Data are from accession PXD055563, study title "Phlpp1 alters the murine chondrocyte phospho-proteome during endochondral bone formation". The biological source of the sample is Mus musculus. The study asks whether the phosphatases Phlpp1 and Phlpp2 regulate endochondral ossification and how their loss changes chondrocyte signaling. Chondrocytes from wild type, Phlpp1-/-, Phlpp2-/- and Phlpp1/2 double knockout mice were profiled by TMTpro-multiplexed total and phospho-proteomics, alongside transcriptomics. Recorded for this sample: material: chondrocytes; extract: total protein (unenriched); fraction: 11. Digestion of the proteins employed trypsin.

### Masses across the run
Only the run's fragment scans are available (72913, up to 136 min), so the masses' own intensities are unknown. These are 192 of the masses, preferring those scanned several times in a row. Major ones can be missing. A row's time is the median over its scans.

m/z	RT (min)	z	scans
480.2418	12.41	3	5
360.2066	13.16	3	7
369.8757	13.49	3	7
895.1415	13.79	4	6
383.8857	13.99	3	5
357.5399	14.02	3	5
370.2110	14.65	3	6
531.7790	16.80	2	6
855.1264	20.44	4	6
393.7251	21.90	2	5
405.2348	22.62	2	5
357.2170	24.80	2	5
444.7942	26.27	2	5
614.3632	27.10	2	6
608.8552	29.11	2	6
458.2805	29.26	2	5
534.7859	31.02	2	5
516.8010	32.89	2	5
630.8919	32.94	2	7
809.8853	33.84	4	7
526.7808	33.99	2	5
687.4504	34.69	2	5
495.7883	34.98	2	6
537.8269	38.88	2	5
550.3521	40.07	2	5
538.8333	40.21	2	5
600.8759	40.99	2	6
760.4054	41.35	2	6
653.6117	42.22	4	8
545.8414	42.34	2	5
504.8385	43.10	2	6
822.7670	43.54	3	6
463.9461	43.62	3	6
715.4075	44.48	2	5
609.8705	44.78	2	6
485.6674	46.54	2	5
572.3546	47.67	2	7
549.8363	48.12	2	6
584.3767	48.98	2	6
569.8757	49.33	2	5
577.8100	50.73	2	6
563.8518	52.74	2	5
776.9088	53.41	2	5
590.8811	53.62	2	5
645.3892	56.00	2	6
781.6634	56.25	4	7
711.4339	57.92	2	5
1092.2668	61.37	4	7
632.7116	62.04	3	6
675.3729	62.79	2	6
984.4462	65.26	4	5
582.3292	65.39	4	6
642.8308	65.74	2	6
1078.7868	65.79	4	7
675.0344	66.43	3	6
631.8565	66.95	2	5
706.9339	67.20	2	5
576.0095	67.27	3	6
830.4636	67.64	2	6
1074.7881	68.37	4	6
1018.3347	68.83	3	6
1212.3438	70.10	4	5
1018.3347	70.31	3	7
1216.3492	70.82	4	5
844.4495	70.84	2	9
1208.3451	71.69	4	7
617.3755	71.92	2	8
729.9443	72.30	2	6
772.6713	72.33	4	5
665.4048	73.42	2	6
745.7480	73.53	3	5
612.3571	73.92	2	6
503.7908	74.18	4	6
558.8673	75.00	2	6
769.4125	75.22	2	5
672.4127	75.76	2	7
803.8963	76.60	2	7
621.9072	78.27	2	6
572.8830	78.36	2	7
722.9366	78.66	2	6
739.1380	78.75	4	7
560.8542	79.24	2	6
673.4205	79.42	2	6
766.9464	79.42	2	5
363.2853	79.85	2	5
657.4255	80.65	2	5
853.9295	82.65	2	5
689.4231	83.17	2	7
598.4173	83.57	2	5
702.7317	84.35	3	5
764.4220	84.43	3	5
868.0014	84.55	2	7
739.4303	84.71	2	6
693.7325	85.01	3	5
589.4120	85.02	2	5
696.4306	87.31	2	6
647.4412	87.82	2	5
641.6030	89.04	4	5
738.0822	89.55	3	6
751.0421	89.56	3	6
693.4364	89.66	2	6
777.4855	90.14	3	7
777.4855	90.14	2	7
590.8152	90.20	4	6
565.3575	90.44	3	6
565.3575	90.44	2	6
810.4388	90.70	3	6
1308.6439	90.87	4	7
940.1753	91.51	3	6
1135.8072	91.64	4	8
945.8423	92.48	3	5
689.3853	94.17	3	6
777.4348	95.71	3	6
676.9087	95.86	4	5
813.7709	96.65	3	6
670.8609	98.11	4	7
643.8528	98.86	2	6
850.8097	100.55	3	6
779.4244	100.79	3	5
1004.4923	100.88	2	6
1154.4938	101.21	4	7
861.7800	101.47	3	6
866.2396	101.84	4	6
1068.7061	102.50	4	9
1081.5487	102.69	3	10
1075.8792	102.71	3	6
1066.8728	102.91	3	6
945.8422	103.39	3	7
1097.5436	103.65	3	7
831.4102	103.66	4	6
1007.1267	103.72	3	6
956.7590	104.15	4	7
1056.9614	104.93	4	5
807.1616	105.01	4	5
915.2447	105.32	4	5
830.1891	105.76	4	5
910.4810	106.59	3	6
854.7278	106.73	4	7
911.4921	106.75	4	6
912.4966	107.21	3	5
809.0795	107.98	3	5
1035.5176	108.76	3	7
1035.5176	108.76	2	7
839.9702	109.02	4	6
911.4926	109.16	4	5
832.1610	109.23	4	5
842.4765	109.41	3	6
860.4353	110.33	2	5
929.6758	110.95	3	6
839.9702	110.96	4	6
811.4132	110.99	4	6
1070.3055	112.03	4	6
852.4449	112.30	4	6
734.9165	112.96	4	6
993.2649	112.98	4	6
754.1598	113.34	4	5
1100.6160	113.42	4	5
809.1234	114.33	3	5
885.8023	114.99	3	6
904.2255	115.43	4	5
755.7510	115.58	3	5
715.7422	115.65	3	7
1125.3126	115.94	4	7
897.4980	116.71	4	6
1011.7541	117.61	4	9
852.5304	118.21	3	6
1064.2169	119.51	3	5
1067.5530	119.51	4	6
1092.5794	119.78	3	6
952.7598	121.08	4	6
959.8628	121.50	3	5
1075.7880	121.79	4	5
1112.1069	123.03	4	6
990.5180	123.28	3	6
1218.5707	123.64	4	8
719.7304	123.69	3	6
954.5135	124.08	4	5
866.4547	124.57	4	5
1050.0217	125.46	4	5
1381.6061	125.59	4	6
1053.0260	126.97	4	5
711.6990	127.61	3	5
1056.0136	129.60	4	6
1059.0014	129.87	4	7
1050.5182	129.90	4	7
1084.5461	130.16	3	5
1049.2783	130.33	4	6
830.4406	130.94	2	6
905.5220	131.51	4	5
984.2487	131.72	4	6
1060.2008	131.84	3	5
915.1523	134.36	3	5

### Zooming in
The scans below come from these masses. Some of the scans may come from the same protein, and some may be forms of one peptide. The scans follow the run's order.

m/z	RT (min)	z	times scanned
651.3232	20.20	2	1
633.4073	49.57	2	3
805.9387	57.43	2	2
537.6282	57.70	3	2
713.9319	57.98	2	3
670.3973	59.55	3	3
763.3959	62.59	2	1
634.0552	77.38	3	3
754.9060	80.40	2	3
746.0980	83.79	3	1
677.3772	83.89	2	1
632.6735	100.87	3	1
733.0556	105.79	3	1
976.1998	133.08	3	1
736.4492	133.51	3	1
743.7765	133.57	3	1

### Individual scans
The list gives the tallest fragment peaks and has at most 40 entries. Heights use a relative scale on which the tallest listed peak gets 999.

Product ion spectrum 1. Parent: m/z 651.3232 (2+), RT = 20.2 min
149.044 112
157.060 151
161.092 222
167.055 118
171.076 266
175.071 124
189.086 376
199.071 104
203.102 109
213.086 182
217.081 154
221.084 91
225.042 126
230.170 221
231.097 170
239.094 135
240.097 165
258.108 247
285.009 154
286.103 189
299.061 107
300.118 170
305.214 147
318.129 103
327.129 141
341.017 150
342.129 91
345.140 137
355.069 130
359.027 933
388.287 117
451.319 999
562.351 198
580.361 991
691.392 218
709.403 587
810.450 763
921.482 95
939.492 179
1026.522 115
Ion assignments: y1 +K(tmtpro) at 451.319; y2 +E at 580.361; y3 +E at 709.403; y4 +T at 810.450; y5 +E at 939.492; y6 +S at 1026.522; b2 +TS at 189.086; y2-18 at 562.351; y3-18 at 691.392; y5-18 at 921.482; b2-18 at 171.076; b3-18 at 258.108; b4-18 at 345.140; a2 at 161.092; internal SS-18 at 157.060; internal SS at 175.071; internal SE-18 at 199.071; internal ET-28 at 203.102; internal ET-18 at 213.086; internal SE at 217.081; internal ET at 231.097; internal SET-18 at 300.118; internal SET at 318.129; whole tag at 305.214
Peptide candidates:
* TSSSETEEK(tmtpro) 99%

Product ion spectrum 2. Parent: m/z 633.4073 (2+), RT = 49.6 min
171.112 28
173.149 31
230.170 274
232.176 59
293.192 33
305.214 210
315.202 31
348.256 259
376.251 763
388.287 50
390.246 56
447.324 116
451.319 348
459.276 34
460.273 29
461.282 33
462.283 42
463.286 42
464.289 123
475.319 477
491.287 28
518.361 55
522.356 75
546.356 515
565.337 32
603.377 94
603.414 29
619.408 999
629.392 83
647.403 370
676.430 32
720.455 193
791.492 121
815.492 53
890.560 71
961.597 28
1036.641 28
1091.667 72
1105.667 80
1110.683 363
Ion assignments: y1 +K(tmtpro) at 451.319; y2 +A at 522.356; y3 +P at 619.408; y4 +T at 720.455; y5 +A at 791.492; y6 +V at 890.560; b1 +(tmtpro)-A at 376.251; b2 +V at 475.319; b3 +A at 546.356; b4 +T at 647.403; b6 +PA at 815.492; b4-18 at 629.392; a1 at 348.256; a2 at 447.324; a3 at 518.361; internal VA at 171.112; whole tag at 305.214
Peptide candidates:
* (tmtpro)-AVATPAK(tmtpro) 99%

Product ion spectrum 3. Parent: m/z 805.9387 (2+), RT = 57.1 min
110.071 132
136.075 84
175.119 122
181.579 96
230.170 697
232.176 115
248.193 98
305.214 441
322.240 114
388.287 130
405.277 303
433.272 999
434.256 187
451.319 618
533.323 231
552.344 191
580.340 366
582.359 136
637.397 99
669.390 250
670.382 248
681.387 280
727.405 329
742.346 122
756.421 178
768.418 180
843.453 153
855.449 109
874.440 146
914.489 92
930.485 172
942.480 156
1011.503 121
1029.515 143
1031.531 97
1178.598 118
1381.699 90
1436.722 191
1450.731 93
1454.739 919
Ion assignments: y1 +K(tmtpro) at 451.319; y2 +M at 582.359; y3 +S at 669.390; y4 +S at 756.421; y5 +S at 843.453; y6 +S at 930.485; y7 +T at 1031.531; y8 +F at 1178.598; b1 +(tmtpro)-Q at 433.272; b2 +F at 580.340; b3 +T at 681.387; b4 +S at 768.418; b5 +S at 855.449; b6 +S at 942.480; b7 +S at 1029.515; b7-18 at 1011.503; a1 at 405.277; a2 at 552.344; a6 at 914.489; whole tag at 305.214
Peptide candidates:
* (tmtpro)-QFTSSSSMK(tmtpro) 99%

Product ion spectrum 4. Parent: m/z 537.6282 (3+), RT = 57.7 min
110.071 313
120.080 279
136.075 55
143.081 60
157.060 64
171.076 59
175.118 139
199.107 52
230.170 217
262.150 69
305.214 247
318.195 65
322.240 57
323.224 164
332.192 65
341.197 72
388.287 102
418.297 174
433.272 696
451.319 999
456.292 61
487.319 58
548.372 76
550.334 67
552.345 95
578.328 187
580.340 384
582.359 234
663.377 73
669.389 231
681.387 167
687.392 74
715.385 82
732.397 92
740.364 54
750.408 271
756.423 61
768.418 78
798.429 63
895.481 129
The same neutral mass as scan 3, in a different charge state. Shared peaks include that scan's b1, b2, b3, b4, y1, y2, y3 and y4.
Ion assignments: y1 +K(tmtpro) at 451.319; y2 +M at 582.359; y3 +S at 669.389; y4 +S at 756.423; b1 +(tmtpro)-Q at 433.272; b2 +F at 580.340; b3 +T at 681.387; b4 +S at 768.418; b3-18 at 663.377; b4-18 at 750.408; a2 at 552.345; Imm-F at 120.080; whole tag at 305.214
Peptide candidates:
* (tmtpro)-QFTSSSSMK(tmtpro) 99%

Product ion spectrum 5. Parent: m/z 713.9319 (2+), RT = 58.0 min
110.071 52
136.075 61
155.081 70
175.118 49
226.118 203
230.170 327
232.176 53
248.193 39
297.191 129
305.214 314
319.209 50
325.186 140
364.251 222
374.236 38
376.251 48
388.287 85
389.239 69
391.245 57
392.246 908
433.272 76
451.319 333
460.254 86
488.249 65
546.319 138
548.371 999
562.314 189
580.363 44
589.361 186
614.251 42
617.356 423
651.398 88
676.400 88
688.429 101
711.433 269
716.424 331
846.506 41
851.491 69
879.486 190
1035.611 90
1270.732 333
Ion assignments: y1 +K(tmtpro) at 451.319; y2 +P at 548.371; y3 +Y at 711.433; y7 at 1035.611; b1 +(tmtpro)-S at 392.246; b3 +PG at 546.319; b4 +A at 617.356; b5 +V at 716.424; b6 +Y at 879.486; a1 at 364.251; a4 at 589.361; a5 at 688.429; a6 at 851.491; internal PG at 155.081; internal PGA at 226.118; internal PGAV at 325.186; internal PGAVY at 488.249; Imm-Y at 136.075; whole tag at 305.214
Peptide candidates:
* (tmtpro)-SPGAVYPK(tmtpro) 99%

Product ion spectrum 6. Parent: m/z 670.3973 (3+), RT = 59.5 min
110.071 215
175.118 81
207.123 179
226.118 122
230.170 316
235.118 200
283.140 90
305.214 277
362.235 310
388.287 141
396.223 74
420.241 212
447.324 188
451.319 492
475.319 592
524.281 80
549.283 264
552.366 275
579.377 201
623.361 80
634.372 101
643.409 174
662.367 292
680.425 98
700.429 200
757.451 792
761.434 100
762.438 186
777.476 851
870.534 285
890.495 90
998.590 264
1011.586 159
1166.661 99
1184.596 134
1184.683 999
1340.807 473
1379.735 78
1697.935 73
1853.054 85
Ion assignments: y1 +K(tmtpro) at 451.319; y2 +T at 552.366; y3 +Q at 680.425; y4 +P at 777.476; y6 +PH at 1011.586; b1 +(tmtpro)-G at 362.235; b2 +L at 475.319; b4 +PA at 643.409; b5 +G at 700.429; b6 +G at 757.451; b7 +I at 870.534; b8 +Q at 998.590; a2 at 447.324; internal PH-28 at 207.123; internal QP at 226.118; internal PH at 235.118; internal PAGG at 283.140; internal GIQP at 396.223; internal PAGGIQ at 524.281; Imm-H at 110.071; whole tag at 305.214
Peptide candidates:
* (tmtpro)-GLPAGGIQPHPQTK(tmtpro) 99%

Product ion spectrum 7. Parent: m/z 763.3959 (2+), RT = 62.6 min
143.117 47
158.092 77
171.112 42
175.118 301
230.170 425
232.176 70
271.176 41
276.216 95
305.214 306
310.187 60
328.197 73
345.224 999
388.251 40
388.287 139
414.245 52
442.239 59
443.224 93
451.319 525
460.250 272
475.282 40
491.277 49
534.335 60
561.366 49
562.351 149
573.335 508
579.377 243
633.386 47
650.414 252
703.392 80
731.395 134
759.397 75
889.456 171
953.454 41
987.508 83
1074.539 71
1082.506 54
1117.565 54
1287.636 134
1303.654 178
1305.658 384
Ion assignments: y1 +R at 175.118; y3 +GL at 345.224; y4 +N(deam) at 460.250; y5 +I at 573.335; y7 +AD at 759.397; y9 +VE at 987.508; y10 +S at 1074.539; b6 at 953.454; y1-17 at 158.092; y2-17 at 271.176; y3-17 at 328.197; y4-18 at 442.239; y4-17 at 443.224; b2-64 at 475.282; b4-64 at 703.392; b6-64 at 889.456; b8-64 at 1117.565; precursor-64(2+) at 731.395; internal GL-28 at 143.117; internal GL at 171.112; whole tag at 305.214
Peptide candidates:
* (tmtpro)-M(ox)SVEADIN(deam)GLR 99%

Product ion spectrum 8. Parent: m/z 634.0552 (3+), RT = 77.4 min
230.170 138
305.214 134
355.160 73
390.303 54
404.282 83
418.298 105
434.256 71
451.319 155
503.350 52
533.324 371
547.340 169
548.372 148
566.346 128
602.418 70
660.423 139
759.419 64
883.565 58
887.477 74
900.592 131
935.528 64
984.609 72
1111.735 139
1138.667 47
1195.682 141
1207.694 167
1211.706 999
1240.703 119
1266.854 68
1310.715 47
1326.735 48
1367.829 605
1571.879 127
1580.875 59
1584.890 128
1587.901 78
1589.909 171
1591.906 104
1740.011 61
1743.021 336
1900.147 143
Ion assignments: y1 +K(tmtpro) at 451.319; y2 +P at 548.372; y5 +PVR at 900.592; y9 at 1367.829; b1 +(tmtpro)-L at 418.298; b2 +D at 533.324; b4 +PE at 759.419; b5 +Q at 887.477; y5-17 at 883.565; a1 at 390.303; precursor at 1900.147; internal PEQ at 355.160; whole tag at 305.214
Peptide candidates:
* (tmtpro)-LDPEQLPVRPK(tmtpro) 99%

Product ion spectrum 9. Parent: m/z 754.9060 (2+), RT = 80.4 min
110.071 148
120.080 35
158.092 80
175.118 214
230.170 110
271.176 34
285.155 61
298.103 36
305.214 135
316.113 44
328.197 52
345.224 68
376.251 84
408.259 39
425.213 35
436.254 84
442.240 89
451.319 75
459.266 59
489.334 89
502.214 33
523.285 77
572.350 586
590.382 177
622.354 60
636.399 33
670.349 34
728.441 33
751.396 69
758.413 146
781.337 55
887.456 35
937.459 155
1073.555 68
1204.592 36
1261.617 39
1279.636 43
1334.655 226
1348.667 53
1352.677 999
Ion assignments: y1 +R at 175.118; y3 +GL at 345.224; y4 +N at 459.266; y5 +I at 572.350; y7 +AD at 758.413; y8 +E at 887.456; y10 +SV at 1073.555; b1 +(tmtpro)-M at 436.254; b2 +S at 523.285; b3 +V at 622.354; b4 +E at 751.396; b6 +AD at 937.459; y1-17 at 158.092; y2-17 at 271.176; y3-17 at 328.197; y4-17 at 442.240; y6-17 at 670.349; a1 at 408.259; internal ING at 285.155; internal EAD-18 at 298.103; internal EAD at 316.113; whole tag at 305.214
Peptide candidates:
* (tmtpro)-MSVEADINGLR 99%

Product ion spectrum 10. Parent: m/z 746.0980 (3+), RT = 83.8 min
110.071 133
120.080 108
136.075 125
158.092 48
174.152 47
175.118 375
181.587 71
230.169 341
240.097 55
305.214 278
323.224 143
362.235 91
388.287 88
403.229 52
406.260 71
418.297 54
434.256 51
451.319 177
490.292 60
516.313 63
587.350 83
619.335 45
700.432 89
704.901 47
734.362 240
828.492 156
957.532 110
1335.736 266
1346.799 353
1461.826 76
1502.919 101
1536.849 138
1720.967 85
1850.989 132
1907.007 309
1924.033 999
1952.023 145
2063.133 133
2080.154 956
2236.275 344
Ion assignments: y1 +R at 175.118; y3 +VE at 403.229; y4 +I at 516.313; y5 +A at 587.350; y6 +L at 700.432; y7 +Q at 828.492; y8 +E at 957.532; y10 +LK(tmtpro) at 1502.919; b1 +(tmtpro)-G at 362.235; b2 +Q at 490.292; b3 +E at 619.335; b4 +D at 734.362; b7(2+) +LK(tmtpro)E at 704.901; b8 +Q at 1536.849; b10 +LA at 1720.967; y1-17 at 158.092; precursor at 2236.275; whole tag at 305.214
Peptide candidates:
* (tmtpro)-GQEDLK(tmtpro)EQLAIVER 99%

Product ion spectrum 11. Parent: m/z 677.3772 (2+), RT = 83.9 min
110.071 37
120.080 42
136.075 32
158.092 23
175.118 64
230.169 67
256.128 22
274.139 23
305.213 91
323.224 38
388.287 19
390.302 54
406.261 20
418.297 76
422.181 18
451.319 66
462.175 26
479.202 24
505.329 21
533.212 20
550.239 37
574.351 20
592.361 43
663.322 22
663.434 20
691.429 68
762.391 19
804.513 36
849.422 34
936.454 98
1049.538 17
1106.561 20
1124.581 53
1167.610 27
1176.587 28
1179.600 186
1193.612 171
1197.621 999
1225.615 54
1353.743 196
Ion assignments: y1 +R at 175.118; y4 +GSC at 422.181; y5 +G at 479.202; y6 +A at 550.239; y7 +L at 663.322; y8 +V at 762.391; y9 +S at 849.422; y10 +S at 936.454; b1 +(tmtpro)-I at 418.297; b2 +S at 505.329; b3 +S at 592.361; b4 +V at 691.429; b5 +L at 804.513; y1-17 at 158.092; y5-17 at 462.175; y6-17 at 533.212; b3-18 at 574.351; a1 at 390.302; a4 at 663.434; precursor at 1353.743; internal SSV-18 at 256.128; internal SSV at 274.139; whole tag at 305.213
Peptide candidates:
* (tmtpro)-ISSVLAGGSCR 99%

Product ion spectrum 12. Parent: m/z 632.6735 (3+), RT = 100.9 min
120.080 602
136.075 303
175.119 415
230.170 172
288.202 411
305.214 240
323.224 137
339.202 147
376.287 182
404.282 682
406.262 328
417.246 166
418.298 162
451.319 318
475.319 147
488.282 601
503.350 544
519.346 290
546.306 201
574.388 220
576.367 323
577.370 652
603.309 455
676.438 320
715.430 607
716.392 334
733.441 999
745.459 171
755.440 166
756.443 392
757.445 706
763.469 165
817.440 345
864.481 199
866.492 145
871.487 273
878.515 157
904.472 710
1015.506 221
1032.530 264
Ion assignments: y1 +R at 175.119; y2 +I at 288.202; y3 +E at 417.246; y4 +A at 488.282; y5 +D at 603.309; y6 +L at 716.392; y7 +T at 817.440; y8 +S at 904.472; y9 +Q at 1032.530; b1 +(tmtpro)-V at 404.282; b2 +V at 503.350; b4 +ET at 733.441; b5 +M at 864.481; y9-17 at 1015.506; b4-18 at 715.430; a1 at 376.287; whole tag at 305.214
Peptide candidates:
* (tmtpro)-VVETMQSTLDAEIR 99%

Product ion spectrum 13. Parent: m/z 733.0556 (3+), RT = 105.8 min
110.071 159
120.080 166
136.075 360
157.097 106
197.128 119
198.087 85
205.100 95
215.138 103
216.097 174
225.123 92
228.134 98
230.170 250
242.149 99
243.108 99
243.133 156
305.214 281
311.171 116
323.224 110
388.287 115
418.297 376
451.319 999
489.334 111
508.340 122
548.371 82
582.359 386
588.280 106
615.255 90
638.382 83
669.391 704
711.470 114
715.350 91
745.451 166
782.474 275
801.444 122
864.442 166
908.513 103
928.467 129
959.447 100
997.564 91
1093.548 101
Ion assignments: y1 +K(tmtpro) at 451.319; y2 +M at 582.359; y3 +S at 669.391; y4 +L at 782.474; y6 +SQ at 997.564; b5 at 588.280; b8 +EIE at 959.447; a2 at 205.100; whole tag at 305.214
Peptide candidates:
* TMQNLEIELQSQLSMK(tmtpro) 90%

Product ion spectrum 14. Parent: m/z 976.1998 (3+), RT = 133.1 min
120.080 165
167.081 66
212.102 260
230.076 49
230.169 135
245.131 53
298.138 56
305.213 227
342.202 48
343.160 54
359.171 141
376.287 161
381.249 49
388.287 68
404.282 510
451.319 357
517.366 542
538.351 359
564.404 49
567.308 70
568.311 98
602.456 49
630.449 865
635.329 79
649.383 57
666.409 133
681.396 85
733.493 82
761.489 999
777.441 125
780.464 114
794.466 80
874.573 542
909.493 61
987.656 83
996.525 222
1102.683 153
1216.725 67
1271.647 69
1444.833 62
Ion assignments: y1 +K(tmtpro) at 451.319; y2 +S at 538.351; y3 +Q at 666.409; y4 +Q at 794.466; y5 +D at 909.493; y6 +S at 996.525; y8 +FQ at 1271.647; b1 +(tmtpro)-V at 404.282; b2 +I at 517.366; b3 +L at 630.449; b4 +M at 761.489; b5 +L at 874.573; b6 +L at 987.656; b7 +D at 1102.683; b8 +N at 1216.725; b10 +LD at 1444.833; y3-17 at 649.383; y4-17 at 777.441; a1 at 376.287; a3 at 602.456; a4 at 733.493; internal PN at 212.102; internal DN at 230.076; internal LM at 245.131; internal LLD at 342.202; internal LDN at 343.160; internal PNF at 359.171; Imm-F at 120.080; whole tag at 305.213
Peptide candidates:
* (tmtpro)-VILMLLDNLDPNFQSDQQSK(tmtpro) 99%

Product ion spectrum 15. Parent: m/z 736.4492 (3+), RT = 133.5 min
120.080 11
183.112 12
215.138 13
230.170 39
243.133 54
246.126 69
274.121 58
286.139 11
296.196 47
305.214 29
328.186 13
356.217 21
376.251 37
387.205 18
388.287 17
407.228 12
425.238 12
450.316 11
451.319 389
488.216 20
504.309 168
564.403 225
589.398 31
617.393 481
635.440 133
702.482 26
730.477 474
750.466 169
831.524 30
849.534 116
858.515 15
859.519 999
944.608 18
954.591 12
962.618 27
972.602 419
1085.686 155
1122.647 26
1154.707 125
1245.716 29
Ion assignments: y1 +K(tmtpro) at 451.319; y2 +L at 564.403; y3 +A at 635.440; y4 +D at 750.466; y5 +V at 849.534; y6 +I at 962.618; y7 +C(cam) at 1122.647; b1 +(tmtpro)-A at 376.251; b2 +Q at 504.309; b3 +I at 617.393; b4 +I at 730.477; b5 +E at 859.519; b6 +L at 972.602; b7 +L at 1085.686; b8 +C(cam) at 1245.716; y5-18 at 831.524; y6-18 at 944.608; b6-18 at 954.591; a3 at 589.398; a4 at 702.482; internal IE-28 at 215.138; internal IE at 243.133; internal LC(cam)-28 at 246.126; internal LC(cam) at 274.121; internal VDA at 286.139; internal IVD at 328.186; internal IIE at 356.217; internal LLC(cam) at 387.205; internal C(cam)IVD at 488.216; whole tag at 305.214
Peptide candidates:
* (tmtpro)-AQIIELLC(cam)IVDALK(tmtpro) 99%

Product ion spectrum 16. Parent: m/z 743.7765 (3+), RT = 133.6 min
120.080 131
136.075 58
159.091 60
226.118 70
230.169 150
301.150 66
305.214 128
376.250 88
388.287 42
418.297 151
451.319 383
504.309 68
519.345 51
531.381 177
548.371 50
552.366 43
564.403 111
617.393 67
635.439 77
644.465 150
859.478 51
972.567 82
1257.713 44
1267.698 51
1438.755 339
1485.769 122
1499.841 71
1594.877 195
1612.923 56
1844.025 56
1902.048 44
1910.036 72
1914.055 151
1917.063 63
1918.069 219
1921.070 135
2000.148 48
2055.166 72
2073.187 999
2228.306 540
Compared with scan 15, the neutral mass is about 21.98 Da heavier. Recurring here: that scan's b1, b2, b3, y1, y2 and y3. Moved by the same mass: that scan's b8 to 1267.698.
Ion assignments: y1 +K(tmtpro) at 451.319; y2 +L at 564.403; y3 +A at 635.439; y10 at 1499.841; y11 +I at 1612.923; b1 +(tmtpro)-A at 376.250; b2 +Q at 504.309; b3 +I at 617.393; b8 at 1267.698; b11 +IVD at 1594.877; whole tag at 305.214
Peptide candidates:
* (tmtpro)-AQIIELLC(cam)IVDALK(tmtpro), carrying a sodium ion in place of a proton (+21.982 Da) at an undetermined site 90%

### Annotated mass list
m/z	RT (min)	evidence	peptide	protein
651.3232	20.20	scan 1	TSSSETEEK(tmtpro)	Cd2ap
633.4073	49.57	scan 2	(tmtpro)-AVATPAK(tmtpro)	Ncl
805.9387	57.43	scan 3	(tmtpro)-QFTSSSSMK(tmtpro)	KRT14 of Homo sapiens (or a close relative), a contaminant
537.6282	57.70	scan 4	(tmtpro)-QFTSSSSMK(tmtpro)	KRT14 of Homo sapiens (or a close relative), a contaminant
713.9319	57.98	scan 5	(tmtpro)-SPGAVYPK(tmtpro)	Cd2ap
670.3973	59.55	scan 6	(tmtpro)-GLPAGGIQPHPQTK(tmtpro)	Cd2ap
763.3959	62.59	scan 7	(tmtpro)-M(ox)SVEADIN(deam)GLR	KRT14 of Homo sapiens (or a close relative), a contaminant
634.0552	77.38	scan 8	(tmtpro)-LDPEQLPVRPK(tmtpro)	Cd2ap
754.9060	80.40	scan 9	(tmtpro)-MSVEADINGLR	KRT14 of Homo sapiens (or a close relative), a contaminant
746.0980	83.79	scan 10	(tmtpro)-GQEDLK(tmtpro)EQLAIVER	Myh8 (or a close relative)
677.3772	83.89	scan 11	(tmtpro)-ISSVLAGGSCR	KRT14 of Homo sapiens (or a close relative), a contaminant
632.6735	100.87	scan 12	(tmtpro)-VVETMQSTLDAEIR	Myh8
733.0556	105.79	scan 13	TMQNLEIELQSQLSMK(tmtpro)	KRT14 of Homo sapiens (or a close relative), a contaminant
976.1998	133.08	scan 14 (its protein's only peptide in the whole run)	(tmtpro)-VILMLLDNLDPNFQSDQQSK(tmtpro)	Ehmt2 (rests on one peptide)
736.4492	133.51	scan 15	(tmtpro)-AQIIELLC(cam)IVDALK(tmtpro)	Cd2ap
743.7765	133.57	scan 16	(tmtpro)-AQIIELLC(cam)IVDALK(tmtpro) + a sodium ion in place of a proton (+21.982 Da) (site open)	Cd2ap

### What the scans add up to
- Scans 1, 5, 6, 8, 15 and 16: 5 peptides of CD2-associated protein (Cd2ap, Q9JLQ0). These scans cover residues 89-102, 231-239, 404-411, 447-457 and 586-599 of its 637 residues.
- Scans 3, 4, 7, 9, 11 and 13: 4 peptides of Keratin, type I cytoskeletal 14 (KRT14, P02533, Homo sapiens), a common contaminant. These scans cover residues 7-15, 31-41, 212-222 and 337-352 of its 472 residues. 2 of the peptides could also come from a close relative.
- Scans 10 and 12: 2 peptides of Myosin-8 (Myh8, P13542). These scans cover residues 1596-1609 and 1666-1679 of its 1937 residues. 1 of the peptides could also come from a close relative.